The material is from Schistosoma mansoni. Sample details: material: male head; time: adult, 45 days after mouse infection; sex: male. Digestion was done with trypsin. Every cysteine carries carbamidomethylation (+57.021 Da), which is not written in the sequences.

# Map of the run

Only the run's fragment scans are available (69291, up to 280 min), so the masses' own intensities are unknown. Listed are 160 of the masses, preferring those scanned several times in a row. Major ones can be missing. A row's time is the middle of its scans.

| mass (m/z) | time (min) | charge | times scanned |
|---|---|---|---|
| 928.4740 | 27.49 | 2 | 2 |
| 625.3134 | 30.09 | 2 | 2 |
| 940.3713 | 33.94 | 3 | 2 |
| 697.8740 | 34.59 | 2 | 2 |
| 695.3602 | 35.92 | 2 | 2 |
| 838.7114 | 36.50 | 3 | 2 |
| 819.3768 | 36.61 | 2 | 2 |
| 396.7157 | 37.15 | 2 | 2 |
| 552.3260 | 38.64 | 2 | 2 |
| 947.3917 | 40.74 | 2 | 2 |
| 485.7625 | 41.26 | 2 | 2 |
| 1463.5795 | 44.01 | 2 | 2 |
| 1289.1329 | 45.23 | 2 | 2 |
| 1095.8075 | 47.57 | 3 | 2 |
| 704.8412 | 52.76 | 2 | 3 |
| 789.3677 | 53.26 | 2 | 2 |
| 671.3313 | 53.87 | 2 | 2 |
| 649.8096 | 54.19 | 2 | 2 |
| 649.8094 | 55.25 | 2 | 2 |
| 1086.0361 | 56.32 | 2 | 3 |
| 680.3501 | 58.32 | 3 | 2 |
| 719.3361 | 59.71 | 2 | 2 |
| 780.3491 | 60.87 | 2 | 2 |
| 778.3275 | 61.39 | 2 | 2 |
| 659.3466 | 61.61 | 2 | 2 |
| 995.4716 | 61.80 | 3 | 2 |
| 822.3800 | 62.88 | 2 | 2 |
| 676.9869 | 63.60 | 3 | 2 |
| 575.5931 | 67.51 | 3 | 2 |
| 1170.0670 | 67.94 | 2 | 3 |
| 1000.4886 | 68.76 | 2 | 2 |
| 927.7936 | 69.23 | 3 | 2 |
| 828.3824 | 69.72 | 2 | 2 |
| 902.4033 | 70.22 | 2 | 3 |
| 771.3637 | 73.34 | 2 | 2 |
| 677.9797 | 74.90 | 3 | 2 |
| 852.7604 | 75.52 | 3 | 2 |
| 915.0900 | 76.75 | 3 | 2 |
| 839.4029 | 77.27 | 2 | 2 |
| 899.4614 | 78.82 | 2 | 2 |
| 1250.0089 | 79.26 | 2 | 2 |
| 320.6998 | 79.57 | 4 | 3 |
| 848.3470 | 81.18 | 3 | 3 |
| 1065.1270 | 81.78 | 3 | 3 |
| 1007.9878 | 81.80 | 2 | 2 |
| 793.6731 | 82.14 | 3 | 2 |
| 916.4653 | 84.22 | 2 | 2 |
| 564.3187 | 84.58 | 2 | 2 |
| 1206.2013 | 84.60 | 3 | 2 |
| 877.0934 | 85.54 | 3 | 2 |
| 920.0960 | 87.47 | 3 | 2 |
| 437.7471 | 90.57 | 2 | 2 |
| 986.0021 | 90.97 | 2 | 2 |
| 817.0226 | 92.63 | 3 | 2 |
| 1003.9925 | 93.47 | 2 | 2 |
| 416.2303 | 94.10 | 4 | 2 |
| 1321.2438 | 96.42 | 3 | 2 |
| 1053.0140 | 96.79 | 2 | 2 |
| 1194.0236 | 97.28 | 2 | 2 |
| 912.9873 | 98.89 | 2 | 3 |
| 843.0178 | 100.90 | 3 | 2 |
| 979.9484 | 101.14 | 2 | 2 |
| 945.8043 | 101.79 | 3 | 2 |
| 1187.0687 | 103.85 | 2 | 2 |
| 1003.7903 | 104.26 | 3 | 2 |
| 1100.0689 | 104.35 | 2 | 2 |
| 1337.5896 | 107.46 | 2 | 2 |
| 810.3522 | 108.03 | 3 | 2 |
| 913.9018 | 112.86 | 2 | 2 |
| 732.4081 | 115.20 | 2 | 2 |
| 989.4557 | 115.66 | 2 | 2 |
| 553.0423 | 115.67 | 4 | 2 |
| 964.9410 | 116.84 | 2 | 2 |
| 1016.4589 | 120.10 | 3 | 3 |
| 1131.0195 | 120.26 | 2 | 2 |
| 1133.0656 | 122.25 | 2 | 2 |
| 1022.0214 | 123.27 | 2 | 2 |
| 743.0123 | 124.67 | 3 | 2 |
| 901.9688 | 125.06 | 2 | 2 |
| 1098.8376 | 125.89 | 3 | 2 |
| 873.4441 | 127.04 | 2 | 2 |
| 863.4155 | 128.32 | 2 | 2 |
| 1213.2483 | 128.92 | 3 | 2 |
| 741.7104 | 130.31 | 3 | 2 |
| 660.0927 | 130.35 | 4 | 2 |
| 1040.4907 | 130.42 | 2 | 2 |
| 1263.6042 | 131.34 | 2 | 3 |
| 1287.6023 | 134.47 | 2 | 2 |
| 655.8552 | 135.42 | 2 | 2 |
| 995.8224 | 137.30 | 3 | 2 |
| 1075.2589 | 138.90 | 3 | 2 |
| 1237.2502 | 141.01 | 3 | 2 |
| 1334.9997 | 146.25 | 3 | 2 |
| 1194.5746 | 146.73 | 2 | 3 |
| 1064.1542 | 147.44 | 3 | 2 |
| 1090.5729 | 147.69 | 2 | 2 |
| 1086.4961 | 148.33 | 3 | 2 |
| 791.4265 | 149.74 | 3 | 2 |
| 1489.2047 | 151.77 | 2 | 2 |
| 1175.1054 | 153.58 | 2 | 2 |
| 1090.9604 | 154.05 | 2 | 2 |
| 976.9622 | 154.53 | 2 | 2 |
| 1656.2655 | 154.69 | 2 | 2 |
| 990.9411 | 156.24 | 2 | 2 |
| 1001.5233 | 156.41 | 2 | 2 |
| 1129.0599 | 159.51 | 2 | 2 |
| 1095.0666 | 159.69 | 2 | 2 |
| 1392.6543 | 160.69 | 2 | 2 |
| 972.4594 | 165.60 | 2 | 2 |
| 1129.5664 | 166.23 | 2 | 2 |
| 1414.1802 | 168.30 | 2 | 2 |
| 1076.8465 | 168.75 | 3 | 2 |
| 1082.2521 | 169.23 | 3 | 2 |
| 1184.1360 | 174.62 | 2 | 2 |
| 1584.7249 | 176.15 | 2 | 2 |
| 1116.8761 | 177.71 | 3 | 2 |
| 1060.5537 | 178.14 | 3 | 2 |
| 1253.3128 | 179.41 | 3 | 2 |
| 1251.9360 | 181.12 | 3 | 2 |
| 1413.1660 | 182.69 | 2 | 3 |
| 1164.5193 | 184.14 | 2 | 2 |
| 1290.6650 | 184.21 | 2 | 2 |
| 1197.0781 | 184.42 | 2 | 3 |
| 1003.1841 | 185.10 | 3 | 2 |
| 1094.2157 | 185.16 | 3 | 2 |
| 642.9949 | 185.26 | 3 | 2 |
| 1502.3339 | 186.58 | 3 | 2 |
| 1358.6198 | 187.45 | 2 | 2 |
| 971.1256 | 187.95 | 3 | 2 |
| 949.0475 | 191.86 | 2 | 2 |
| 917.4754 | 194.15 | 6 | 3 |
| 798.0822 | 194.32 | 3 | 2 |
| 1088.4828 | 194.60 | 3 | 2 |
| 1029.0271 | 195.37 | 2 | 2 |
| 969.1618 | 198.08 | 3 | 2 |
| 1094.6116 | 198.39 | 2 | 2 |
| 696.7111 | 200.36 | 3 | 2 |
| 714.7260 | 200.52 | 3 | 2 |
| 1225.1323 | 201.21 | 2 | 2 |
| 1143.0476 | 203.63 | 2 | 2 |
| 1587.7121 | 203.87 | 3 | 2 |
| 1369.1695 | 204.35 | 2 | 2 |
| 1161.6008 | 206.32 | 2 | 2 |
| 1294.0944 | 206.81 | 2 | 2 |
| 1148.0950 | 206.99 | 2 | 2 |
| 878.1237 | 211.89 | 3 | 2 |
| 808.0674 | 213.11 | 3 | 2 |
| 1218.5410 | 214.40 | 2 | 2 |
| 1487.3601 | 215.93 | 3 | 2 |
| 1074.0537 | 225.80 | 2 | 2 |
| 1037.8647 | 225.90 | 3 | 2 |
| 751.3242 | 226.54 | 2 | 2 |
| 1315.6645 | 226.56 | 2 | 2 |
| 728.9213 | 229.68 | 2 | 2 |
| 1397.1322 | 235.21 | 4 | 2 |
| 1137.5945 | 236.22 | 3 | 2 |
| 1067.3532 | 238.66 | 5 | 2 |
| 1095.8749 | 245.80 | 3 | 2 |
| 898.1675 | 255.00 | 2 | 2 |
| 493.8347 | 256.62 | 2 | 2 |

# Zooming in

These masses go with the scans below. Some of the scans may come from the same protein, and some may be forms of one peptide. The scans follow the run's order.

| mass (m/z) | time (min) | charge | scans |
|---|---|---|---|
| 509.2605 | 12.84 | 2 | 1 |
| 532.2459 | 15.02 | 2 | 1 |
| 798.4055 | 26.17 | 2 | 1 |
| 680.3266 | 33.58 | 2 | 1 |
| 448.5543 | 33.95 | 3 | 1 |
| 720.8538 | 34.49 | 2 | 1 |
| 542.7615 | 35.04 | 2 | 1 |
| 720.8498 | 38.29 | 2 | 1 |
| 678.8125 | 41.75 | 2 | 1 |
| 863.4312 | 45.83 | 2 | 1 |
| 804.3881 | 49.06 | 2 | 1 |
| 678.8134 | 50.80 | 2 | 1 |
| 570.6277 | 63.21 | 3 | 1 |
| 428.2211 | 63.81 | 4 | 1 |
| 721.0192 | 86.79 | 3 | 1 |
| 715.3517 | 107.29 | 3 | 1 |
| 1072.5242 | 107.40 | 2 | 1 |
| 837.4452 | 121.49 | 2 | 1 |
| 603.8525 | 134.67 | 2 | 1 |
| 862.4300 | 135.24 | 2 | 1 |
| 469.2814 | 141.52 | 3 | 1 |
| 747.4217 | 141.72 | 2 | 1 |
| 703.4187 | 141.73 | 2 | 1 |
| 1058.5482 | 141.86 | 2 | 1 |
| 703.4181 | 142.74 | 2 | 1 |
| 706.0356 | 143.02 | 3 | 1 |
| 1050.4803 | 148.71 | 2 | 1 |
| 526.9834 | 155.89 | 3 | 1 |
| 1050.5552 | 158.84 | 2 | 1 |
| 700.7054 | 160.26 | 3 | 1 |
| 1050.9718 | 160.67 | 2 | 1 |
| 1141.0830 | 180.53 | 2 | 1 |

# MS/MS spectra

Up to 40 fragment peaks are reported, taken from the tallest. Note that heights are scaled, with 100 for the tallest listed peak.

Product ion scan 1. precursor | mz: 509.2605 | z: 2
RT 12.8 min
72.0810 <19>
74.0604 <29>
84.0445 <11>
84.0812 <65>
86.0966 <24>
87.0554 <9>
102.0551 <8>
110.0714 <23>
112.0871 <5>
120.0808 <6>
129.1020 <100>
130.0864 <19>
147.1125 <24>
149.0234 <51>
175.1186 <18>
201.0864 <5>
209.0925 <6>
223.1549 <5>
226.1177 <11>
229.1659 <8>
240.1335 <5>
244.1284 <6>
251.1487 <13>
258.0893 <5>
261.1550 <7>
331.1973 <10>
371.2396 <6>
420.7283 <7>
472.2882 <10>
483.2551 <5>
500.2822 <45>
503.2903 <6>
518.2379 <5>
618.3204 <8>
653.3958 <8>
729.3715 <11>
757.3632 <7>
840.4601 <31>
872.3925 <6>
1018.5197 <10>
Leading candidate: RTIEPCNK
Match probability: 0.99
Labelled peaks: 74.0604 (imm. T), 84.0445 (imm. E-H2O), 84.0812 (imm. K-NH3), 86.0966 (imm. L/I), 87.0554 (imm. N), 102.0551 (imm. E), 112.0871 (imm. R-NH3), 129.1020 (y1-H2O), 130.0864 (y1-NH3), 147.1125 (y1), 244.1284 (y2-NH3), 261.1550 (y2), 371.2396 (b3), 472.2882 (a4), 483.2551 (b4-NH3), 500.2822 (b4), 518.2379 (y4), 729.3715 (a6), 757.3632 (b6)

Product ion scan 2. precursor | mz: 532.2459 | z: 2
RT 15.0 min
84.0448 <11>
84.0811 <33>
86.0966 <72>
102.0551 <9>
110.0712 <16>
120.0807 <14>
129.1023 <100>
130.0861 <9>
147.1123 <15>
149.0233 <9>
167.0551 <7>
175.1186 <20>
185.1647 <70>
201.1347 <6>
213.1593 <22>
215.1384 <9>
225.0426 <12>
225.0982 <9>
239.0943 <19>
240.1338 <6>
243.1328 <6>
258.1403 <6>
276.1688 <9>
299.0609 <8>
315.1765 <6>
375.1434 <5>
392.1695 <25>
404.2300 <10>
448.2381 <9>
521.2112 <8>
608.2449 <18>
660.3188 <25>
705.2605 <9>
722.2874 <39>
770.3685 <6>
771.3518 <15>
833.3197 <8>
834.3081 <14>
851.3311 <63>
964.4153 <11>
Leading candidate: VLENSEGCR
Match probability: 0.99
Labelled peaks: 84.0448 (imm. E-H2O), 86.0966 (imm. L/I), 102.0551 (imm. E), 175.1186 (y1), 185.1647 (a2), 213.1593 (b2), 215.1384 (internal LE-CO), 243.1328 (internal LE), 375.1434 (y3-NH3), 392.1695 (y3), 521.2112 (y4), 608.2449 (y5), 705.2605 (y6-NH3), 722.2874 (y6), 833.3197 (y7-H2O), 834.3081 (y7-NH3), 851.3311 (y7), 964.4153 (y8)

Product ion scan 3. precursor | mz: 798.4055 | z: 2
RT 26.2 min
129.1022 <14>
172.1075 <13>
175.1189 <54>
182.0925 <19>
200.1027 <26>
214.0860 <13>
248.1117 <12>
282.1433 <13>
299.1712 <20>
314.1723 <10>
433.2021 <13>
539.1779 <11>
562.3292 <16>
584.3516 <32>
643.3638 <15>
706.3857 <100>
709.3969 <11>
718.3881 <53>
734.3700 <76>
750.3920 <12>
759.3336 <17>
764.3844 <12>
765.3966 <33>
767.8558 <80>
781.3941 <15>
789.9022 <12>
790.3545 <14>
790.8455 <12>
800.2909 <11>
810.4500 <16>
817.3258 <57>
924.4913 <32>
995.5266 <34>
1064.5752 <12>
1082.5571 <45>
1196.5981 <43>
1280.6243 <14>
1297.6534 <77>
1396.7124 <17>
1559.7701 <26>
Leading candidate: QAVTNSANTFSATKR
Match probability: 0.90
Labelled peaks: 172.1075 (a2), 175.1189 (y1), 182.0925 (b2-H2O), 200.1027 (b2), 282.1433 (b3-NH3), 299.1712 (b3), 562.3292 (y5), 709.3969 (y6), 789.9022 (prec-NH3++), 810.4500 (y7), 924.4913 (y8), 995.5266 (y9), 1082.5571 (y10), 1196.5981 (y11), 1280.6243 (y12-NH3), 1297.6534 (y12), 1396.7124 (y13)

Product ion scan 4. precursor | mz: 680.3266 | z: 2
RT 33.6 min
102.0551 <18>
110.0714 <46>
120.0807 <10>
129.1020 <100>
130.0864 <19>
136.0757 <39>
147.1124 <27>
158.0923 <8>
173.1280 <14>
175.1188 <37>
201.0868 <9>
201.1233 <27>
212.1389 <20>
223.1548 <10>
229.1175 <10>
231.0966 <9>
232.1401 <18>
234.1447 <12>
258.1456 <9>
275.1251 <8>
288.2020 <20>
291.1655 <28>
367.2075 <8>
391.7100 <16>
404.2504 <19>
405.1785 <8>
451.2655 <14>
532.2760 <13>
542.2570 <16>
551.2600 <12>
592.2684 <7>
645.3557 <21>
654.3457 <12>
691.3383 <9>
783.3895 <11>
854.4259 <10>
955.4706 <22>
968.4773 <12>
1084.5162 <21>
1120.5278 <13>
Leading candidate: M[Oxidation]KETAESYLGSK
Match probability: 0.99
Labelled peaks: 102.0551 (imm. E), 129.1020 (y1-H2O), 130.0864 (y1-NH3), 136.0757 (imm. Y), 147.1124 (y1), 212.1389 (b2-CH4SO), 234.1447 (y2), 258.1456 (internal LGS), 291.1655 (y3), 404.2504 (y4), 405.1785 (b3), 654.3457 (y6), 783.3895 (y7), 854.4259 (y8), 955.4706 (y9), 1084.5162 (y10)

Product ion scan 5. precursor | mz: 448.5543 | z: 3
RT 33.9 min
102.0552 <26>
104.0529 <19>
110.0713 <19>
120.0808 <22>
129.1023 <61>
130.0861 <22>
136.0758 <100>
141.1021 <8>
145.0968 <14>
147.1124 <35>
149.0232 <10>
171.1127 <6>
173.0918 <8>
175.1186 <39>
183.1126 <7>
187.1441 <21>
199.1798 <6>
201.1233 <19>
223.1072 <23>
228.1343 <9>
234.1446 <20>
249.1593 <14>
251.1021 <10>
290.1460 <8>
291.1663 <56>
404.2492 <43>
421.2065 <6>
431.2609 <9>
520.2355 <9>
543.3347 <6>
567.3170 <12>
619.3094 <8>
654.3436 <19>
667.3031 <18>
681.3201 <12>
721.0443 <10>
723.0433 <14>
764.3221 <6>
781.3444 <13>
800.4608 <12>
Relative to scan 4, this peptide measures about 16.00 Da lighter. The peaks in common include scan 4's y1, y2, y3, y4 and y6.
Leading candidate: MKETAESYLGSK
Match probability: 0.99
Labelled peaks: 102.0552 (imm. E), 104.0529 (imm. M), 129.1023 (y1-H2O), 130.0861 (y1-NH3), 136.0758 (imm. Y), 145.0968 (internal TA-CO), 147.1124 (y1), 171.1127 (internal LG), 173.0918 (internal TA), 223.1072 (internal SY-CO), 234.1446 (y2), 251.1021 (internal SY), 291.1663 (y3), 404.2492 (y4), 421.2065 (internal SYLG), 567.3170 (y5), 654.3436 (y6)

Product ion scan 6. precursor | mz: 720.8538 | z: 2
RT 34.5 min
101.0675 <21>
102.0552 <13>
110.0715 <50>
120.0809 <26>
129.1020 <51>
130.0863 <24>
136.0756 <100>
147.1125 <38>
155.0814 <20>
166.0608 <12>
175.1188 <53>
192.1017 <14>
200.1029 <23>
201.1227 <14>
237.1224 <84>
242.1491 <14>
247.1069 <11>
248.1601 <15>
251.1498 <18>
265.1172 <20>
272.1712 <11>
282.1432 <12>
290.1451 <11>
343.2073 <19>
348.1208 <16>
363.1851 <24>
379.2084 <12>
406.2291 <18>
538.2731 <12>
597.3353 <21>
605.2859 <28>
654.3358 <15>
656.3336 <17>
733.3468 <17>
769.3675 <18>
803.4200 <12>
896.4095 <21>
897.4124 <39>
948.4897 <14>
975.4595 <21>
Leading candidate: QAVTNSAN[Deamidated]TFSATK
Match probability: 0.85
Labelled peaks: 120.0809 (imm. F), 129.1020 (y1-H2O), 130.0863 (y1-NH3), 147.1125 (y1), 200.1029 (b2), 248.1601 (y2), 282.1432 (b3-NH3), 406.2291 (y4), 769.3675 (y7)

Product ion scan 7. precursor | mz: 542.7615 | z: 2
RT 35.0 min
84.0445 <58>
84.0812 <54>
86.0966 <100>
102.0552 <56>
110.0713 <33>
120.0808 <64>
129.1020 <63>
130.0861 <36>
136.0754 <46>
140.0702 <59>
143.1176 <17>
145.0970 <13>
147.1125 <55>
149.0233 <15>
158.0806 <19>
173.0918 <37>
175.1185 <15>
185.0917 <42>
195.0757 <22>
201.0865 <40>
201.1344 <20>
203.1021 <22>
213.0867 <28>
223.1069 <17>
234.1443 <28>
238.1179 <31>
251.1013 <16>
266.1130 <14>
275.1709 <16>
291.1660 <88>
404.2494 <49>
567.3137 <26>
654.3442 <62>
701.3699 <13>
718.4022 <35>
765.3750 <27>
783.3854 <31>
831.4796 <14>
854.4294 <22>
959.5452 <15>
Compared with scan 5, this peptide measures about 259.13 Da lighter. Recurring here: that scan's y1, y2, y3, y4, y5 and y6.
Leading candidate: ETAESYLGSK
Match probability: 0.99
Labelled peaks: 84.0445 (imm. E-H2O), 84.0812 (imm. K-NH3), 86.0966 (imm. L/I), 102.0552 (a1), 129.1020 (y1-H2O), 130.0861 (y1-NH3), 136.0754 (imm. Y), 145.0970 (internal TA-CO), 147.1125 (y1), 173.0918 (internal TA), 201.0865 (internal AE), 203.1021 (a2), 213.0867 (b2-H2O), 223.1069 (internal SY-CO), 234.1443 (y2), 251.1013 (internal SY), 291.1660 (y3), 404.2494 (y4), 567.3137 (y5), 654.3442 (y6), 765.3750 (y7-H2O), 783.3854 (y7), 854.4294 (y8)

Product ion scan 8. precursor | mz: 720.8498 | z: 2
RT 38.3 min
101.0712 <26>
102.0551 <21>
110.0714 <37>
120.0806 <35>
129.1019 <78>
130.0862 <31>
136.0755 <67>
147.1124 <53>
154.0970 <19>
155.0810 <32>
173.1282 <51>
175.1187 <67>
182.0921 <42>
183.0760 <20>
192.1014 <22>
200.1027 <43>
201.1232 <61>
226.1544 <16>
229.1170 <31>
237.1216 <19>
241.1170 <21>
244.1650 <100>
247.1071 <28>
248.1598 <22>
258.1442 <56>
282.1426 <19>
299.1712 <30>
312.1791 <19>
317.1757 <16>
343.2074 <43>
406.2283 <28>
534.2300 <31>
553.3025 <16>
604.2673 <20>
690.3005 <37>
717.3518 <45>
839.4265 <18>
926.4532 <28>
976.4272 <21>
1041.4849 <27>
Same precursor as scan 6, but 4 min later. A modification may sit on another residue here, which would move the fragments between the two sites. The peaks in common include that scan's b2, y1, y2 and y4.
Leading candidate: QAVTN[Deamidated]SANTFSATK
Match probability: 0.99
Labelled peaks: 101.0712 (a1), 120.0806 (imm. F), 129.1019 (y1-H2O), 130.0862 (y1-NH3), 147.1124 (y1), 182.0921 (b2-H2O), 183.0760 (b2-NH3), 200.1027 (b2), 248.1598 (y2), 282.1426 (b3-NH3), 299.1712 (b3), 406.2283 (y4), 553.3025 (y5), 839.4265 (y8), 926.4532 (y9), 1041.4849 (y10)

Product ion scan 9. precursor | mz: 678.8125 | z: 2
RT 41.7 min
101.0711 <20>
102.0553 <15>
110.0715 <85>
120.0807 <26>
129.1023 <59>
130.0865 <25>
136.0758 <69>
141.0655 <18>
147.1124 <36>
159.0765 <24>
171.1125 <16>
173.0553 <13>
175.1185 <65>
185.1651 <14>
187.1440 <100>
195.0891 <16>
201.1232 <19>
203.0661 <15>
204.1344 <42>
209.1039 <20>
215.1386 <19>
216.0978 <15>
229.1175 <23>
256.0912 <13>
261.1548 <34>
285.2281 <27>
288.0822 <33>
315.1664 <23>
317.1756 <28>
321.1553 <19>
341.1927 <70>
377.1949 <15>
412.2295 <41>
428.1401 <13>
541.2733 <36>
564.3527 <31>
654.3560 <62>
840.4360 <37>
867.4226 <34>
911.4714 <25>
Leading candidate: ASN[Deamidated]GDAWLEAHGK
Match probability: 0.95
Labelled peaks: 102.0553 (imm. E), 110.0715 (imm. H), 129.1023 (y1-H2O), 130.0865 (y1-NH3), 141.0655 (b2-H2O), 147.1124 (y1), 159.0765 (b2), 173.0553 (internal N[Deamidated]G), 195.0891 (internal HG), 203.0661 (internal SN[Deamidated]), 204.1344 (y2), 209.1039 (internal AH), 256.0912 (b3-H2O), 288.0822 (internal N[Deamidated]GD), 341.1927 (y3), 412.2295 (y4), 428.1401 (b5-H2O), 541.2733 (y5), 654.3560 (y6), 840.4360 (y7), 911.4714 (y8)

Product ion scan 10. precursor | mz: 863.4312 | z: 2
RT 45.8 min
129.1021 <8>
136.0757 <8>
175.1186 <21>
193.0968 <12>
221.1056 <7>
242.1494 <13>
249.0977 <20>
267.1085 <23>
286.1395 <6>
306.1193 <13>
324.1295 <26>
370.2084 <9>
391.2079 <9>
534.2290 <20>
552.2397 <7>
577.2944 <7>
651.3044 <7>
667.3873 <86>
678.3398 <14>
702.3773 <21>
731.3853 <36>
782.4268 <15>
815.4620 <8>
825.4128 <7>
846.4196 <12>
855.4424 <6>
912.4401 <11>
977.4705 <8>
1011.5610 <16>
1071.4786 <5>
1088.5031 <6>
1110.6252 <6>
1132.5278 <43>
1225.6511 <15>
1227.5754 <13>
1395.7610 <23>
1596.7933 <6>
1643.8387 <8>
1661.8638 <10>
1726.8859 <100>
Leading candidate: EHGIDVTKDPM[Oxidation]ALQR
Match probability: 0.99
Labelled peaks: 175.1186 (y1), 249.0977 (b2-H2O), 267.1085 (b2), 286.1395 (internal GID), 306.1193 (b3-H2O), 324.1295 (b3), 534.2290 (b5-H2O), 552.2397 (b5), 651.3044 (b6), 667.3873 (y6-CH4SO), 731.3853 (y6), 846.4196 (y7), 977.4705 (b9-H2O), 1011.5610 (y9-CH4SO), 1110.6252 (y10-CH4SO), 1225.6511 (y11-CH4SO), 1395.7610 (y13-CH4SO)

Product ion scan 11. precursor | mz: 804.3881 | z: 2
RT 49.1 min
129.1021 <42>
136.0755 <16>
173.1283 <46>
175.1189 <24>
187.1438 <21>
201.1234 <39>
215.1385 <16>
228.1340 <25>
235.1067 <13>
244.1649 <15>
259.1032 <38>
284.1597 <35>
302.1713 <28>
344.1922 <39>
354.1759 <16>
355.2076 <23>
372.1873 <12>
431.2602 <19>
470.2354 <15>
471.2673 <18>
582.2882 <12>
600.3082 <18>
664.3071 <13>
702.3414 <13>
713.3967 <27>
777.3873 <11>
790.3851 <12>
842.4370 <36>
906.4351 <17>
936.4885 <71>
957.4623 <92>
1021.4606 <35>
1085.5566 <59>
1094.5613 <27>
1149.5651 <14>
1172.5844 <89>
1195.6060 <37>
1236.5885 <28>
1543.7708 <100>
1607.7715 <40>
Leading candidate: SGGGLSKDEIENM[Oxidation]VR
Match probability: 0.99
Labelled peaks: 175.1189 (y1), 259.1032 (b4), 344.1922 (a5), 354.1759 (b5-H2O), 372.1873 (b5), 471.2673 (y4-CH4SO), 600.3082 (y5-CH4SO), 664.3071 (y5), 702.3414 (b8), 713.3967 (y6-CH4SO), 777.3873 (y6), 842.4370 (y7-CH4SO), 906.4351 (y7), 957.4623 (y8-CH4SO), 1021.4606 (y8), 1085.5566 (y9-CH4SO), 1149.5651 (y9), 1172.5844 (y10-CH4SO), 1236.5885 (y10), 1607.7715 (prec)

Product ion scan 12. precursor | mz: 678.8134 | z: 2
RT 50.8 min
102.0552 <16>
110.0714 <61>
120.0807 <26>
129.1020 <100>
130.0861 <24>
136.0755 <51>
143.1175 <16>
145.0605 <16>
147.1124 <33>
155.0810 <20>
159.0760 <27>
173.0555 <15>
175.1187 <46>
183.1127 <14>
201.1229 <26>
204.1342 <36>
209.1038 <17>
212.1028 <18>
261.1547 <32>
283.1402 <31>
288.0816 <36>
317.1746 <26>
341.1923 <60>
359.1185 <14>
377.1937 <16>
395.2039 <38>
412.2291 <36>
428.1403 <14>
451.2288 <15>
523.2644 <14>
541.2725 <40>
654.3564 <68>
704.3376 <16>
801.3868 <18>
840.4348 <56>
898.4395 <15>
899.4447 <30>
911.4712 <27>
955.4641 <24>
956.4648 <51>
Same precursor as scan 9, but 9 min later. Recurring here: that scan's y1, y2, y3, y4, y5, y6, y7 and y8.
Leading candidate: ASN[Deamidated]GDAWLEAHGK
Match probability: 0.90
Labelled peaks: 102.0552 (imm. E), 110.0714 (imm. H), 129.1020 (y1-H2O), 130.0861 (y1-NH3), 145.0605 (internal N[Deamidated]G-CO), 147.1124 (y1), 159.0760 (b2), 173.0555 (internal N[Deamidated]G), 204.1342 (y2), 209.1038 (internal AH), 288.0816 (internal N[Deamidated]GD), 341.1923 (y3), 359.1185 (internal N[Deamidated]GDA), 395.2039 (y4-NH3), 412.2291 (y4), 428.1403 (b5-H2O), 451.2288 (internal LEAH), 523.2644 (y5-H2O), 541.2725 (y5), 654.3564 (y6), 840.4348 (y7), 911.4712 (y8)

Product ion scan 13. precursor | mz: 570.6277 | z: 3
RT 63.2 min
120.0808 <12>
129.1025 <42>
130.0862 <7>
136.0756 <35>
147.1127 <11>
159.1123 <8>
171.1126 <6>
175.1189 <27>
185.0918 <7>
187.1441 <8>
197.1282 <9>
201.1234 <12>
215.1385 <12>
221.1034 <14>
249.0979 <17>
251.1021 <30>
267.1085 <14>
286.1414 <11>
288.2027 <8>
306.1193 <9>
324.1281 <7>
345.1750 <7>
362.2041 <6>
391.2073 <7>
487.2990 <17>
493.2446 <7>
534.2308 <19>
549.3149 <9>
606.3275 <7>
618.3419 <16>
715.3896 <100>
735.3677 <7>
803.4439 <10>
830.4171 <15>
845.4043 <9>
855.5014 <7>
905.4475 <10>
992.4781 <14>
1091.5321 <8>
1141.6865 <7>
Compared with scan 10, the neutral mass is about 15.99 Da lighter. Recurring here: that scan's b2, b3 and y1. Shifted by that mass: that scan's y6 to 715.3896, y7 to 830.4171.
Leading candidate: EHGIDVTKDPMALQR
Match probability: 0.99
Labelled peaks: 171.1126 (internal GI), 175.1189 (y1), 201.1234 (internal VT), 249.0979 (b2-H2O), 267.1085 (b2), 286.1414 (internal GID), 306.1193 (b3-H2O), 324.1281 (b3), 345.1750 (internal TKD), 487.2990 (y4), 534.2308 (b5-H2O), 618.3419 (y5), 715.3896 (y6), 830.4171 (y7)

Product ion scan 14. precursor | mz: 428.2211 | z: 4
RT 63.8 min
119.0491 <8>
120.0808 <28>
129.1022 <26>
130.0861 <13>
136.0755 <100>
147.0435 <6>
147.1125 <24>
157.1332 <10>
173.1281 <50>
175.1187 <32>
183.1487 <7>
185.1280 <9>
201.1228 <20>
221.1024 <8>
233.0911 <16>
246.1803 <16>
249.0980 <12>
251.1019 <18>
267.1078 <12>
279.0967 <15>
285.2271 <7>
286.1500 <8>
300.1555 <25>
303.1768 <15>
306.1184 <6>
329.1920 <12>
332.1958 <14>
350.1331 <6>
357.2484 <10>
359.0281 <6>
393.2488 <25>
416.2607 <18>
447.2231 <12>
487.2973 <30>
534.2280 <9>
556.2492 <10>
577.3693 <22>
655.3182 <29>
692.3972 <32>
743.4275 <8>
The same neutral mass as scan 13, at another charge. The peaks in common include scan 13's b2, y1 and y4.
Leading candidate: EHGIDVTKDPMALQR
Match probability: 0.90
Labelled peaks: 175.1187 (y1), 249.0980 (b2-H2O), 267.1078 (b2), 286.1500 (y2-NH3), 303.1768 (y2), 306.1184 (b3-H2O), 416.2607 (y3), 487.2973 (y4), 534.2280 (b5-H2O)
Further peaks fit a co-eluting peptide: YDAIFVK [z=2] - 147.1125 (y1), 246.1803 (y2), 279.0967 (b2), 350.1331 (b3), 393.2488 (y3), 577.3693 (y5), 692.3972 (y6)

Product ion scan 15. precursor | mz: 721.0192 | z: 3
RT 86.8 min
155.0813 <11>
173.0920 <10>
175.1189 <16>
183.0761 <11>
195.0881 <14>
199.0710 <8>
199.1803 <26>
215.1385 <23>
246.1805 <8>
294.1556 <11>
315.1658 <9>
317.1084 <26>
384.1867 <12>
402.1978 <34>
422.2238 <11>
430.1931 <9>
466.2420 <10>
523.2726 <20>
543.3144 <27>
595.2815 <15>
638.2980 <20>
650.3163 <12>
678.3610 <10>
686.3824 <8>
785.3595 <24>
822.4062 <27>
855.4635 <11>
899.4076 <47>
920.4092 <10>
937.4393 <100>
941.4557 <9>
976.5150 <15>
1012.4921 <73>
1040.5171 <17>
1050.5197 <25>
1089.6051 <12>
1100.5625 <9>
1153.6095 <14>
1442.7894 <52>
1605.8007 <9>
Leading candidate: GHVVGIDLGTTNSCVAVM[Oxidation]EGK isolated at M+1
Match probability: 0.55
Labelled peaks: 195.0881 (b2), 294.1556 (b3), 315.1658 (y3-H2O), 650.3163 (y6), 678.3610 (b7)

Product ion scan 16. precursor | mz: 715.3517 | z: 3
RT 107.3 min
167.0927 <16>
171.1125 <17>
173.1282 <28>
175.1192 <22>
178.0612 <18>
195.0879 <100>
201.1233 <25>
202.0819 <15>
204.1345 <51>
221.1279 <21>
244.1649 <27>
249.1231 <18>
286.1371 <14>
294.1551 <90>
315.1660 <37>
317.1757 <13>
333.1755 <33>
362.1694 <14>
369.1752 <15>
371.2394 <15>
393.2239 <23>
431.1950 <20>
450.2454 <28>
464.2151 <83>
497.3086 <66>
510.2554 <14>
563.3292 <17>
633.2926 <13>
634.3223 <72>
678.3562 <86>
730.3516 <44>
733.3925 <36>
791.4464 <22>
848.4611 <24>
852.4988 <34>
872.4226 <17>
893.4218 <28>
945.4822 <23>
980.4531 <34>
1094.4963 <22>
Leading candidate: GHVVGIDLGTTNSCVAVMEGK
Match probability: 0.99
Labelled peaks: 167.0927 (y3++), 171.1125 (internal GI), 195.0879 (b2), 202.0819 (internal NS), 204.1345 (y2), 286.1371 (internal GID), 294.1551 (b3), 315.1660 (y3-H2O), 333.1755 (y3), 393.2239 (b4), 431.1950 (internal AVME), 450.2454 (b5), 464.2151 (y4), 563.3292 (b6), 634.3223 (y6), 678.3562 (b7), 733.3925 (y7), 791.4464 (b8), 848.4611 (b9), 893.4218 (y8), 980.4531 (y9), 1094.4963 (y10)

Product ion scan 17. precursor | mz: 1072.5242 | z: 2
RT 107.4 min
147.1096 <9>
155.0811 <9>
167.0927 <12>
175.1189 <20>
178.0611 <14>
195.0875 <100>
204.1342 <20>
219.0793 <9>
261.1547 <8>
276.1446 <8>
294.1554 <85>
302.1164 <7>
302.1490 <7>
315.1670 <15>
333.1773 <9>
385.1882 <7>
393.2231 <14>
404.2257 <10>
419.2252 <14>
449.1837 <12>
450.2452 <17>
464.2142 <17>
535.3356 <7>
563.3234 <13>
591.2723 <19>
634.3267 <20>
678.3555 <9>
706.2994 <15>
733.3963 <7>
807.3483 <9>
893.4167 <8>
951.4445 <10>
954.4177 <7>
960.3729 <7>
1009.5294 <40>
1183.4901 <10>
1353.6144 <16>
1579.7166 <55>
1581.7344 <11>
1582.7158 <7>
Same neutral mass as scan 16, at another charge and at about the same time. The peaks in common include scan 16's b6, b7, y2, y3, y4, y6, y7 and y8.
Leading candidate: GHVVGIDLGTTNSCVAVMEGK
Match probability: 0.99
Labelled peaks: 167.0927 (a2), 195.0875 (b2), 204.1342 (y2), 276.1446 (b3-H2O), 294.1554 (b3), 315.1670 (y3-H2O), 333.1773 (y3), 393.2231 (b4), 450.2452 (b5), 464.2142 (y4), 535.3356 (a6), 563.3234 (b6), 634.3267 (y6), 678.3555 (b7), 733.3963 (y7), 893.4167 (y8), 1353.6144 (y13), 1581.7344 (y15)

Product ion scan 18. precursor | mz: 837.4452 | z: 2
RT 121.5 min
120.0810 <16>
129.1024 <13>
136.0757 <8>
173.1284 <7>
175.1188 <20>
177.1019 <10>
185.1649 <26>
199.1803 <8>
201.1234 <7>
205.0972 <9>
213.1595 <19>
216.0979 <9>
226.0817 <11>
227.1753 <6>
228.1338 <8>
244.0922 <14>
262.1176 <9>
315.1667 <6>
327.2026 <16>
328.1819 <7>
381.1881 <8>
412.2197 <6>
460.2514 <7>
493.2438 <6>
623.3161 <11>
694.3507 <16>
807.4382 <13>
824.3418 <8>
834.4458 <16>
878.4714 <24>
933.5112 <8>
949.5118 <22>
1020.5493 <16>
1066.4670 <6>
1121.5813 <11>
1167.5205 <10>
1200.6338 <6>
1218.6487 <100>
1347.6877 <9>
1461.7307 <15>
Leading candidate: VINEPTAAALAYGLDR
Match probability: 0.99
Labelled peaks: 136.0757 (imm. Y), 175.1188 (y1), 185.1649 (a2), 213.1595 (b2), 216.0979 (internal NE-CO), 226.0817 (internal NE-H2O), 228.1338 (internal IN), 244.0922 (internal NE), 315.1667 (internal TAAA), 327.2026 (b3), 412.2197 (internal PTAAA), 460.2514 (y4), 623.3161 (y5), 694.3507 (y6), 807.4382 (y7), 878.4714 (y8), 949.5118 (y9), 1020.5493 (y10), 1200.6338 (y12-H2O), 1218.6487 (y12), 1347.6877 (y13), 1461.7307 (y14)
Further peaks fit a co-eluting peptide: GFGFVTLESEDCVSK [z=2] - 205.0972 (b2), 262.1176 (b3), 493.2438 (y4), 824.3418 (y7), 1066.4670 (y9), 1167.5205 (y10)

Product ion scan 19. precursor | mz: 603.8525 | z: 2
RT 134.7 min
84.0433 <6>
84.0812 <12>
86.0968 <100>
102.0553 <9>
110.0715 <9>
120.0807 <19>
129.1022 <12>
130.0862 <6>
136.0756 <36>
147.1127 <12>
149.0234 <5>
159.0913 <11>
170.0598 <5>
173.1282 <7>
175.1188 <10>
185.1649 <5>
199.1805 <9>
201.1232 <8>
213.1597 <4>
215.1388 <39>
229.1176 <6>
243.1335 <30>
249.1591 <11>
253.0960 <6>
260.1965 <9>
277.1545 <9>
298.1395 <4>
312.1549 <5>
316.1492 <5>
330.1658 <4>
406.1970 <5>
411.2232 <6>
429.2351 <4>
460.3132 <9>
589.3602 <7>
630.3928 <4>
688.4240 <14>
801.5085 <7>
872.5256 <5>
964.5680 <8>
Leading candidate: LEYLVESLIK
Match probability: 0.99
Labelled peaks: 84.0433 (imm. E-H2O), 84.0812 (imm. K-NH3), 86.0968 (imm. L/I), 102.0553 (imm. E), 129.1022 (y1-H2O), 130.0862 (y1-NH3), 136.0756 (imm. Y), 147.1127 (y1), 173.1282 (internal SL-CO), 185.1649 (internal LV-CO), 201.1232 (internal SL), 213.1597 (internal LV), 215.1388 (a2), 229.1176 (internal VE), 243.1335 (b2), 249.1591 (internal YL-CO), 260.1965 (y2), 277.1545 (internal YL), 298.1395 (internal VES-H2O), 312.1549 (internal ESL-H2O), 316.1492 (internal VES), 330.1658 (internal ESL), 406.1970 (b3), 429.2351 (internal LVES), 460.3132 (y4), 589.3602 (y5), 688.4240 (y6), 801.5085 (y7), 964.5680 (y8)

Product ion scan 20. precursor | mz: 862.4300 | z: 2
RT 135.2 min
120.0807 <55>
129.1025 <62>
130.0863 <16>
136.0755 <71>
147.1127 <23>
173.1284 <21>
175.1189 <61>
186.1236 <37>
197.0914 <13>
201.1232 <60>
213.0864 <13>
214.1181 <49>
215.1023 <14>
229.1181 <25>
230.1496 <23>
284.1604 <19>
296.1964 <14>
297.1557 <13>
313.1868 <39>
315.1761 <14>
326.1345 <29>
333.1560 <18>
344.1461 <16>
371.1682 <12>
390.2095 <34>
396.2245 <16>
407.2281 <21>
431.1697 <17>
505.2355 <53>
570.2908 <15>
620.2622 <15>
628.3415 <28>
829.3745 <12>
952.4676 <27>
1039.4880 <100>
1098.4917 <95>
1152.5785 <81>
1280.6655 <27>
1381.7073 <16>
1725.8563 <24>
Leading candidate: NVVITVPAYFN[Deamidated]DSQR
Match probability: 0.99
Labelled peaks: 120.0807 (imm. F), 136.0755 (imm. Y), 173.1284 (internal TV-CO), 175.1189 (y1), 186.1236 (a2), 197.0914 (b2-NH3), 201.1232 (internal TV), 214.1181 (b2), 313.1868 (b3), 390.2095 (y3), 505.2355 (y4), 620.2622 (y5), 1098.4917 (y9)

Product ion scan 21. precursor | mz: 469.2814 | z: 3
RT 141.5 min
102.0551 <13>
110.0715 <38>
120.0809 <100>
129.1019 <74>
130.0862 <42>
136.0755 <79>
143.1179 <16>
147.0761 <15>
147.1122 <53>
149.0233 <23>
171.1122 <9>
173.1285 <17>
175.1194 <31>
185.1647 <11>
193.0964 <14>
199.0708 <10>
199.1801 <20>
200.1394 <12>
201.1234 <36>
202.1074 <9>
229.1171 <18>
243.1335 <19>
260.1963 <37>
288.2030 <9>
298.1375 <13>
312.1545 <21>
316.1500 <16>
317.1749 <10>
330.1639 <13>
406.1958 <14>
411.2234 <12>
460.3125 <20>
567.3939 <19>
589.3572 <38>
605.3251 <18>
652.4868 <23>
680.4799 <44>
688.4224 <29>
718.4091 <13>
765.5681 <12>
Against scan 19, this peptide measures about 199.13 Da heavier. Recurring here: that scan's y1, y2, y4, y5 and y6. Moved by the same mass: scan 19's b3 to 605.3251 (b5 here).
Leading candidate: AKLEYLVESLIK
Match probability: 0.99
Labelled peaks: 102.0551 (imm. E), 129.1019 (y1-H2O), 130.0862 (y1-NH3), 136.0755 (imm. Y), 147.1122 (y1), 200.1394 (b2), 260.1963 (y2), 298.1375 (internal VES-H2O), 312.1545 (internal ESL-H2O), 316.1500 (internal VES), 330.1639 (internal ESL), 406.1958 (internal LEY), 460.3125 (y4), 589.3572 (y5), 605.3251 (b5), 688.4224 (y6), 718.4091 (b6)

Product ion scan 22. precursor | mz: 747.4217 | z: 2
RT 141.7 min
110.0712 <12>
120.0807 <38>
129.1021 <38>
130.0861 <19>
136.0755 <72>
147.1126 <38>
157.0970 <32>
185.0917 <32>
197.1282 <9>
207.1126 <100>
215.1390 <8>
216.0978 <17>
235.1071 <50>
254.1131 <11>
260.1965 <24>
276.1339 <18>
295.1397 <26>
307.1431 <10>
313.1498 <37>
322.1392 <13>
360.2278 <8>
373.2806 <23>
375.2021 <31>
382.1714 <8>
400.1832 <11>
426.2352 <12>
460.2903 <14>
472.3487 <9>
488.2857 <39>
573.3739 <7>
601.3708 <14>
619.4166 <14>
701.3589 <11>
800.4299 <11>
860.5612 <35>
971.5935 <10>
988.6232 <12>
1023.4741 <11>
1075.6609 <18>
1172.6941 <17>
Leading candidate: AYSPSQIGAFVLIK
Match probability: 0.99
Labelled peaks: 120.0807 (imm. F), 129.1021 (y1-H2O), 130.0861 (y1-NH3), 136.0755 (imm. Y), 147.1126 (y1), 157.0970 (internal SP-CO), 185.0917 (internal SP), 207.1126 (a2), 216.0978 (internal SQ), 235.1071 (b2), 260.1965 (y2), 276.1339 (internal GAF), 295.1397 (internal PSQ-H2O), 313.1498 (internal PSQ), 322.1392 (b3), 360.2278 (internal FVL), 373.2806 (y3), 375.2021 (internal GAFV), 400.1832 (internal SPSQ), 426.2352 (internal PSQI), 472.3487 (y4), 619.4166 (y5), 860.5612 (y8), 971.5935 (y9-NH3), 988.6232 (y9), 1172.6941 (y11)

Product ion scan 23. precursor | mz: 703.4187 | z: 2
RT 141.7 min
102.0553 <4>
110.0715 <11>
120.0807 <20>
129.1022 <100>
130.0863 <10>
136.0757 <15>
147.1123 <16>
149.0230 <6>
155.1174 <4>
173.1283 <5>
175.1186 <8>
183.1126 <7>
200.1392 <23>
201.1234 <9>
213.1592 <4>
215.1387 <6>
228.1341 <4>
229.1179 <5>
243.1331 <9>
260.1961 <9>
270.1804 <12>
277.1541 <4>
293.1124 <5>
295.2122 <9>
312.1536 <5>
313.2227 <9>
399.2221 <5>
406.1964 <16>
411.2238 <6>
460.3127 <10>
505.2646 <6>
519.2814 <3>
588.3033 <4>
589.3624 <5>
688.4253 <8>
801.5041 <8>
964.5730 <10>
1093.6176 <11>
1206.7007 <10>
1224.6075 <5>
The same neutral mass as scan 21, at another charge and at about the same time. Shared peaks include scan 21's b2, y1, y2, y4, y5 and y6.
Leading candidate: AKLEYLVESLIK
Match probability: 0.99
Labelled peaks: 102.0553 (imm. E), 129.1022 (y1-H2O), 130.0863 (y1-NH3), 136.0757 (imm. Y), 147.1123 (y1), 183.1126 (b2-NH3), 200.1392 (b2), 260.1961 (y2), 295.2122 (b3-H2O), 313.2227 (b3), 406.1964 (internal LEY), 460.3127 (y4), 505.2646 (internal EYLV), 519.2814 (internal LEYL), 588.3033 (b5-NH3), 589.3624 (y5), 688.4253 (y6), 801.5041 (y7), 964.5730 (y8), 1093.6176 (y9), 1206.7007 (y10)

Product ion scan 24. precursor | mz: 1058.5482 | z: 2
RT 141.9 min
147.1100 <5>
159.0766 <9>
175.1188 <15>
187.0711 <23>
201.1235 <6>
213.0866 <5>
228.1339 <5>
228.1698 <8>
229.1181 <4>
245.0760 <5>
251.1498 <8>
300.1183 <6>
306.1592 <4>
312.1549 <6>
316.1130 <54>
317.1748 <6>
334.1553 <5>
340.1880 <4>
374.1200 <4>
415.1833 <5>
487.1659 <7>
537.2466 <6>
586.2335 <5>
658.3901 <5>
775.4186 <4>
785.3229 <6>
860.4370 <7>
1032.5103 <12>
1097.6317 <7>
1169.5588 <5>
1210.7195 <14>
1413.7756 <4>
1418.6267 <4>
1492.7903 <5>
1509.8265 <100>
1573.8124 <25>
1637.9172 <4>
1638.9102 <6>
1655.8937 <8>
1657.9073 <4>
Leading candidate: DAEVKPSDIGEIILVGGM[Oxidation]TR
Match probability: 0.90
Labelled peaks: 159.0766 (a2), 175.1188 (y1), 187.0711 (b2), 300.1183 (internal PSD), 316.1130 (b3), 415.1833 (b4), 537.2466 (y5), 1097.6317 (y11-CH4SO), 1210.7195 (y12-CH4SO), 1509.8265 (y15-CH4SO), 1573.8124 (y15), 1637.9172 (y16-CH4SO), 1638.9102 (y16-CH4SO M+1)

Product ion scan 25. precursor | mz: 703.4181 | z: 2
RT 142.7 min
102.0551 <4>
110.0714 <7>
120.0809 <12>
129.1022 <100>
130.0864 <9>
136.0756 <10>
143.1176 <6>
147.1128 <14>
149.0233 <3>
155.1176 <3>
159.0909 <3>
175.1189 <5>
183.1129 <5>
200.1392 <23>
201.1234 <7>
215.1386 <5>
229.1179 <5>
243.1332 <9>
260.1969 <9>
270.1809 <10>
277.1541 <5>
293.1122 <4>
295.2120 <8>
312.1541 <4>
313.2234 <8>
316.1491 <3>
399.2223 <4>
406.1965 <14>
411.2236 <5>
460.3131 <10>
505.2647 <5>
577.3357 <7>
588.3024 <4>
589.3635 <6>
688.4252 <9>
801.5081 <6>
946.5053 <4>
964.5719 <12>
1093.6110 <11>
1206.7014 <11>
The same neutral mass as scan 21, at another charge. The peaks in common include that scan's b2, y1, y2, y4 and y6.
Leading candidate: AKLEYLVESLIK
Match probability: 0.99
Labelled peaks: 102.0551 (imm. E), 129.1022 (y1-H2O), 130.0864 (y1-NH3), 136.0756 (imm. Y), 147.1128 (y1), 183.1129 (b2-NH3), 200.1392 (b2), 260.1969 (y2), 295.2120 (b3-H2O), 313.2234 (b3), 316.1491 (internal VES), 406.1965 (internal LEY), 460.3131 (y4), 505.2647 (internal EYLV), 588.3024 (b5-NH3), 688.4252 (y6), 801.5081 (y7), 964.5719 (y8), 1093.6110 (y9), 1206.7014 (y10)

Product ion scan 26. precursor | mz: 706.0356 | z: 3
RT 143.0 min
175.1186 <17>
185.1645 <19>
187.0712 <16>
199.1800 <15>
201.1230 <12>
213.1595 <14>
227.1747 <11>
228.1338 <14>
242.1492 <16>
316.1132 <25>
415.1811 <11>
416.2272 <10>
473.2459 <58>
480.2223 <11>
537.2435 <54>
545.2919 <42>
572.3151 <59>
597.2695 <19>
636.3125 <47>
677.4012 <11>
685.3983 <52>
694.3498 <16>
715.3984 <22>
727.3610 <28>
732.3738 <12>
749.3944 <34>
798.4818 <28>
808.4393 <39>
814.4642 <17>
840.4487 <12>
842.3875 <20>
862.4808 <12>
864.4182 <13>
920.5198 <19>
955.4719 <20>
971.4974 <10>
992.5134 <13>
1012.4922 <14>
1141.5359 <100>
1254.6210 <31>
The same neutral mass as scan 24, at another charge. Recurring here: scan 24's b2, b3, b4, y1 and y5.
Leading candidate: DAEVKPSDIGEIILVGGM[Oxidation]TR
Match probability: 0.99
Labelled peaks: 175.1186 (y1), 185.1645 (internal LV-CO), 187.0712 (b2), 199.1800 (internal II-CO), 213.1595 (internal LV), 227.1747 (internal II), 316.1132 (b3), 415.1811 (b4), 416.2272 (y4-CH4SO), 473.2459 (y5-CH4SO), 480.2223 (y4), 537.2435 (y5), 572.3151 (y11-H2O++), 636.3125 (y6), 685.3983 (y7-CH4SO), 727.3610 (b7), 732.3738 (y7-NH3), 749.3944 (y7), 798.4818 (y8-CH4SO), 842.3875 (b8), 862.4808 (y8), 955.4719 (b9), 971.4974 (b19++), 1012.4922 (b10), 1141.5359 (b11), 1254.6210 (b12)

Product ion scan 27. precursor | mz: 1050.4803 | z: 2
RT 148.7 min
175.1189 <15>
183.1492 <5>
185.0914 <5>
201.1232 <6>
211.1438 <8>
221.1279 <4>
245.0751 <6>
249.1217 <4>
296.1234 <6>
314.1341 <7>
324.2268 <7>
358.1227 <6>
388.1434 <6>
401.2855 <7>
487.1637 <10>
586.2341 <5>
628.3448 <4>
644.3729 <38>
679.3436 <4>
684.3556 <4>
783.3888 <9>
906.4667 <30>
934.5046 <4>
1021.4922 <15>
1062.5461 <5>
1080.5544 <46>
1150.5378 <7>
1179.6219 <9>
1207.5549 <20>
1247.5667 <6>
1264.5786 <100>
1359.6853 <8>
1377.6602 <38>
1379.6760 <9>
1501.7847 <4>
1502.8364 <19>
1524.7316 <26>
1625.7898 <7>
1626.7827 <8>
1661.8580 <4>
Leading candidate: STNGDTFLGGEDFDNELLR
Match probability: 0.99
Labelled peaks: 175.1189 (y1), 221.1279 (internal TF-CO), 245.0751 (internal ED), 249.1217 (internal TF), 388.1434 (internal TNGD), 401.2855 (y3), 644.3729 (y5), 906.4667 (y7), 1021.4922 (y8), 1150.5378 (y9), 1207.5549 (y10), 1264.5786 (y11), 1377.6602 (y12), 1524.7316 (y13), 1625.7898 (y14), 1626.7827 (y14 M+1)

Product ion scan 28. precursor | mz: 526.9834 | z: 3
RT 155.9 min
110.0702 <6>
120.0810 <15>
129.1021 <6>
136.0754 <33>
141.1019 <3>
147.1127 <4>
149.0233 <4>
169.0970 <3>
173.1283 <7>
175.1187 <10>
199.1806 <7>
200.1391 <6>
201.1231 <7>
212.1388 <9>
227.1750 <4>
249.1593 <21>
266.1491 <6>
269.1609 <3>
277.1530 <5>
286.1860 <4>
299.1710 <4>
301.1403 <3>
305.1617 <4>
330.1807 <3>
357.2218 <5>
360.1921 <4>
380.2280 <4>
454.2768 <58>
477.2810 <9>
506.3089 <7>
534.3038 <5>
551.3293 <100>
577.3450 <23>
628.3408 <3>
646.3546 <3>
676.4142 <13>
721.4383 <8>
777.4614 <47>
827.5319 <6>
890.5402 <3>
Leading candidate: LLGQFSLVGIPPAPR[Methyl]
Match probability: 0.70
Labelled peaks: 120.0810 (imm. F), 141.1019 (internal PA-CO), 169.0970 (internal PA), 173.1283 (internal SL-CO), 199.1806 (a2), 201.1231 (internal SL), 227.1750 (b2), 266.1491 (internal PPA), 269.1609 (y2-NH3), 286.1860 (y2), 299.1710 (internal LGQ), 357.2218 (y3), 454.2768 (y4), 534.3038 (y5-NH3), 551.3293 (y5), 628.3408 (b6-H2O), 646.3546 (b6), 721.4383 (y7)

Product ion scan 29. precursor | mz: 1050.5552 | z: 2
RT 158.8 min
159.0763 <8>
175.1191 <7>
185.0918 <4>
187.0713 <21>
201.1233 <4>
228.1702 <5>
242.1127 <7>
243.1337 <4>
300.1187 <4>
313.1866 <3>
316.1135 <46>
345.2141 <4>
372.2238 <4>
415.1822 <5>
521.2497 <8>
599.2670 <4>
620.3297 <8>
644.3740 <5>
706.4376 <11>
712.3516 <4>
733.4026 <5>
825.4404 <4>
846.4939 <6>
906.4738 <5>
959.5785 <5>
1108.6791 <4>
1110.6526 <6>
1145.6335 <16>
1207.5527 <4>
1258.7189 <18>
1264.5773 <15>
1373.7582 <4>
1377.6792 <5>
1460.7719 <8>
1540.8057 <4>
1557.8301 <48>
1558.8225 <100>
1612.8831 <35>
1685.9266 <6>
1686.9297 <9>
Against scan 24, this peptide measures about 15.99 Da lighter. Shared peaks include that scan's b2, b3, b4 and y1. Moved by the same mass: that scan's y5 to 521.2497, y15 to 1557.8301.
Leading candidate: DAEVKPSDIGEIILVGGMTR
Match probability: 0.99
Labelled peaks: 159.0763 (a2), 175.1191 (y1), 185.0918 (internal PS), 187.0713 (b2), 228.1702 (internal VK), 243.1337 (internal EI), 300.1187 (internal PSD), 313.1866 (internal KPS), 316.1135 (b3), 415.1822 (b4), 521.2497 (y5), 599.2670 (internal PSDIGE), 733.4026 (y7), 846.4939 (y8), 959.5785 (y9), 1145.6335 (y11), 1258.7189 (y12), 1373.7582 (y13), 1460.7719 (y14), 1540.8057 (y15-NH3), 1557.8301 (y15), 1685.9266 (y16), 1686.9297 (y16 M+1)

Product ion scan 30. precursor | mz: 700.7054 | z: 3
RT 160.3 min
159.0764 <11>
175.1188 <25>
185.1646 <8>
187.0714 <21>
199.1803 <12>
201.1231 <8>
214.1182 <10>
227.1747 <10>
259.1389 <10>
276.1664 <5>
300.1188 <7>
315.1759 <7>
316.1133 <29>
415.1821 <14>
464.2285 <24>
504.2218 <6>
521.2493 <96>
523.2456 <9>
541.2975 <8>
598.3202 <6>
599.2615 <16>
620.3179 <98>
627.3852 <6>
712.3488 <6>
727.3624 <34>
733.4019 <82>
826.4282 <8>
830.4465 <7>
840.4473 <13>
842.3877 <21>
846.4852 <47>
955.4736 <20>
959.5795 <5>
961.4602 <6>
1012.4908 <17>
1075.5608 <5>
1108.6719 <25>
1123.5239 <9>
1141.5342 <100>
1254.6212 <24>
Same neutral mass as scan 29, at another charge. Recurring here: that scan's b2, b3, b4, y1, y5, y7 and y8.
Leading candidate: DAEVKPSDIGEIILVGGMTR
Match probability: 0.99
Labelled peaks: 159.0764 (a2), 175.1188 (y1), 187.0714 (b2), 199.1803 (internal II-CO), 214.1182 (internal VGG), 227.1747 (internal II), 259.1389 (y2-NH3), 276.1664 (y2), 300.1188 (internal PSD), 316.1133 (b3), 415.1821 (b4), 464.2285 (y4), 504.2218 (y5-NH3), 521.2493 (y5), 620.3179 (y6), 727.3624 (b7), 733.4019 (y7), 842.3877 (b8), 846.4852 (y8), 955.4736 (b9), 1012.4908 (b10), 1123.5239 (b11-H2O), 1141.5342 (b11), 1254.6212 (b12)

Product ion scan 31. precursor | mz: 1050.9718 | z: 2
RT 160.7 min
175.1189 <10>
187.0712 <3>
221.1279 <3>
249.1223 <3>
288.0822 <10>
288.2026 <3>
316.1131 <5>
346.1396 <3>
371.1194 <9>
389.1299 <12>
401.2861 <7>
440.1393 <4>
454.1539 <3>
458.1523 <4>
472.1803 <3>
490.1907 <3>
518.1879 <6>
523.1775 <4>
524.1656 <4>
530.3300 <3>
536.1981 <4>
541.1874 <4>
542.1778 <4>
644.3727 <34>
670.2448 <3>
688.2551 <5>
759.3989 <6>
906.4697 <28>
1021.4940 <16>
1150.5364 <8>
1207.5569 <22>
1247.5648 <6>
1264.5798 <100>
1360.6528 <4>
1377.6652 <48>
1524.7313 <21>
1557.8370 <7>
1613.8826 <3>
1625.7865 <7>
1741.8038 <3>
Relative to scan 27, this peptide measures about 0.98 Da heavier. The peaks in common include that scan's y7, y8, y9, y10, y11, y12, y13 and y14.
Leading candidate: STN[Deamidated]GDTFLGGEDFDNELLR
Match probability: 0.85
Labelled peaks: 175.1189 (y1), 187.0712 (internal GE), 221.1279 (internal TF-CO), 249.1223 (internal TF), 288.0822 (internal N[Deamidated]GD), 288.2026 (y2), 389.1299 (internal TN[Deamidated]GD), 401.2861 (y3), 458.1523 (b5-H2O), 530.3300 (y4), 644.3727 (y5), 759.3989 (y6), 906.4697 (y7), 1021.4940 (y8), 1150.5364 (y9), 1207.5569 (y10), 1264.5798 (y11), 1377.6652 (y12), 1524.7313 (y13), 1625.7865 (y14)

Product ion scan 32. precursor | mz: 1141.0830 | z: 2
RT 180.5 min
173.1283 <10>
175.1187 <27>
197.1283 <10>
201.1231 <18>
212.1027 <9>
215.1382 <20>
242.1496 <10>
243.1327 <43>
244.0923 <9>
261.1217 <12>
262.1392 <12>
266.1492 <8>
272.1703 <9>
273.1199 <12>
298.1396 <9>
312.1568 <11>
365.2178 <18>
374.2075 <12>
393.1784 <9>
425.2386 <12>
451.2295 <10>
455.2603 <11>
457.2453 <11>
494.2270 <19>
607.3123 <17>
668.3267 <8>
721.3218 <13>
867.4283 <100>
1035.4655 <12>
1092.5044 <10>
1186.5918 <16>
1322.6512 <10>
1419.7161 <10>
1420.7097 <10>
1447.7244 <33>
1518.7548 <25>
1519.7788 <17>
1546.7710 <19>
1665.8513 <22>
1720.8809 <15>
Leading candidate: IELSSSLQTDINLPYLTMDK
Match probability: 0.90
Labelled peaks: 215.1382 (a2), 243.1327 (b2), 262.1392 (y2), 374.2075 (internal LPY), 393.1784 (y3), 425.2386 (b4-H2O), 494.2270 (y4), 607.3123 (y5), 721.3218 (internal PYLTMD), 867.4283 (y7), 1322.6512 (y11)

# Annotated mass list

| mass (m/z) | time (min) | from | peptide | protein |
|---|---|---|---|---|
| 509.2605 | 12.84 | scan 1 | RTIEPCNK | Putative heat shock protein 70 (Hsp70) (A0A3Q0KK62) |
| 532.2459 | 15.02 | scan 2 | VLENSEGCR | Putative heat shock protein 70 (Hsp70) (A0A3Q0KK62) |
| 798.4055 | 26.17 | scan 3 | QAVTNSANTFSATKR | Putative heat shock protein 70 (Hsp70) (A0A3Q0KK62) |
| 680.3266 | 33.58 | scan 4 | M[Oxidation]KETAESYLGSK | Putative heat shock protein 70 (Hsp70) (A0A3Q0KK62) |
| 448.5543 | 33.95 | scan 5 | MKETAESYLGSK | Putative heat shock protein 70 (Hsp70) (A0A3Q0KK62) |
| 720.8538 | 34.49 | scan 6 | QAVTNSAN[Deamidated]TFSATK | Putative heat shock protein 70 (Hsp70) (A0A3Q0KK62) |
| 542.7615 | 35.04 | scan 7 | ETAESYLGSK | Putative heat shock protein 70 (Hsp70) (A0A3Q0KK62) |
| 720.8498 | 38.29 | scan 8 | QAVTN[Deamidated]SANTFSATK | Putative heat shock protein 70 (Hsp70) (A0A3Q0KK62) |
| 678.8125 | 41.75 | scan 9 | ASN[Deamidated]GDAWLEAHGK | Putative heat shock protein 70 (Hsp70) (A0A3Q0KK62) |
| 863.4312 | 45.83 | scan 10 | EHGIDVTKDPM[Oxidation]ALQR | Putative heat shock protein 70 (Hsp70) (A0A3Q0KK62) |
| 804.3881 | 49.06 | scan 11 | SGGGLSKDEIENM[Oxidation]VR | Putative heat shock protein 70 (Hsp70) (A0A3Q0KK62) |
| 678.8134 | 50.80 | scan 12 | ASN[Deamidated]GDAWLEAHGK | Putative heat shock protein 70 (Hsp70) (A0A3Q0KK62) |
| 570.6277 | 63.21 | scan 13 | EHGIDVTKDPMALQR | Putative heat shock protein 70 (Hsp70) (A0A3Q0KK62) |
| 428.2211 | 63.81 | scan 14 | EHGIDVTKDPMALQR | Putative heat shock protein 70 (Hsp70) (A0A3Q0KK62) |
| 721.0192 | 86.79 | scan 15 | GHVVGIDLGTTNSCVAVM[Oxidation]EGK isolated at M+1 (uncertain) | Putative heat shock protein 70 (Hsp70) (A0A3Q0KK62), if the peptide is right |
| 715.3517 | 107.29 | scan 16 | GHVVGIDLGTTNSCVAVMEGK | Putative heat shock protein 70 (Hsp70) (A0A3Q0KK62) |
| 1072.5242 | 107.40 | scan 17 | GHVVGIDLGTTNSCVAVMEGK | Putative heat shock protein 70 (Hsp70) (A0A3Q0KK62) |
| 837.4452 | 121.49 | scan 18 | VINEPTAAALAYGLDR | Putative heat shock protein 70 (Hsp70) (A0A3Q0KK62) |
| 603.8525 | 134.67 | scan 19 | LEYLVESLIK | Putative heat shock protein 70 (Hsp70) (A0A3Q0KK62) |
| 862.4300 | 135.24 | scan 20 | NVVITVPAYFN[Deamidated]DSQR | Putative heat shock protein 70 (Hsp70) (A0A3Q0KK62) |
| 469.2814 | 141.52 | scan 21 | AKLEYLVESLIK | Putative heat shock protein 70 (Hsp70) (A0A3Q0KK62) |
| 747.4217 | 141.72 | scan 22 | AYSPSQIGAFVLIK | Putative heat shock protein 70 (Hsp70) (A0A3Q0KK62) |
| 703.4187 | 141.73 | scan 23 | AKLEYLVESLIK | Putative heat shock protein 70 (Hsp70) (A0A3Q0KK62) |
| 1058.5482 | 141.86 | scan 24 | DAEVKPSDIGEIILVGGM[Oxidation]TR | Putative heat shock protein 70 (Hsp70) (A0A3Q0KK62) |
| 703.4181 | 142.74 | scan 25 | AKLEYLVESLIK | Putative heat shock protein 70 (Hsp70) (A0A3Q0KK62) |
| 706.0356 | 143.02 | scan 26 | DAEVKPSDIGEIILVGGM[Oxidation]TR | Putative heat shock protein 70 (Hsp70) (A0A3Q0KK62) |
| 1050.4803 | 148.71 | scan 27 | STNGDTFLGGEDFDNELLR | Putative heat shock protein 70 (Hsp70) (A0A3Q0KK62) |
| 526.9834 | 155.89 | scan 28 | LLGQFSLVGIPPAPR[Methyl] (uncertain) | Putative heat shock protein 70 (Hsp70) (A0A3Q0KK62), if the peptide is right |
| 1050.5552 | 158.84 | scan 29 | DAEVKPSDIGEIILVGGMTR | Putative heat shock protein 70 (Hsp70) (A0A3Q0KK62) |
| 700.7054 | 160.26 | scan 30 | DAEVKPSDIGEIILVGGMTR | Putative heat shock protein 70 (Hsp70) (A0A3Q0KK62) |
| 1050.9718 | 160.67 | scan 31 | STN[Deamidated]GDTFLGGEDFDNELLR | Putative heat shock protein 70 (Hsp70) (A0A3Q0KK62) |
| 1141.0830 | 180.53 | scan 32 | IELSSSLQTDINLPYLTMDK | Putative heat shock protein 70 (Hsp70) (A0A3Q0KK62) |

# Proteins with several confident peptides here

- Scans 1, 2, 3, 4, 5, 6, 7, 8, 9, 10, 11, 12, 13, 14, 16, 17, 18, 19, 20, 21, 22, 23, 24, 25, 26, 27, 29, 30, 31 and 32: 18 peptides of Putative heat shock protein 70 (Hsp70) (A0A3Q0KK62). These scans cover residues 30-50, 54-62, 85-99, 124-162, 165-179, 196-211, 243-261, 270-284, 294-313, 326-345, 349-368 and 526-540 of its 653 residues. Scans 15 and 28 may belong here too.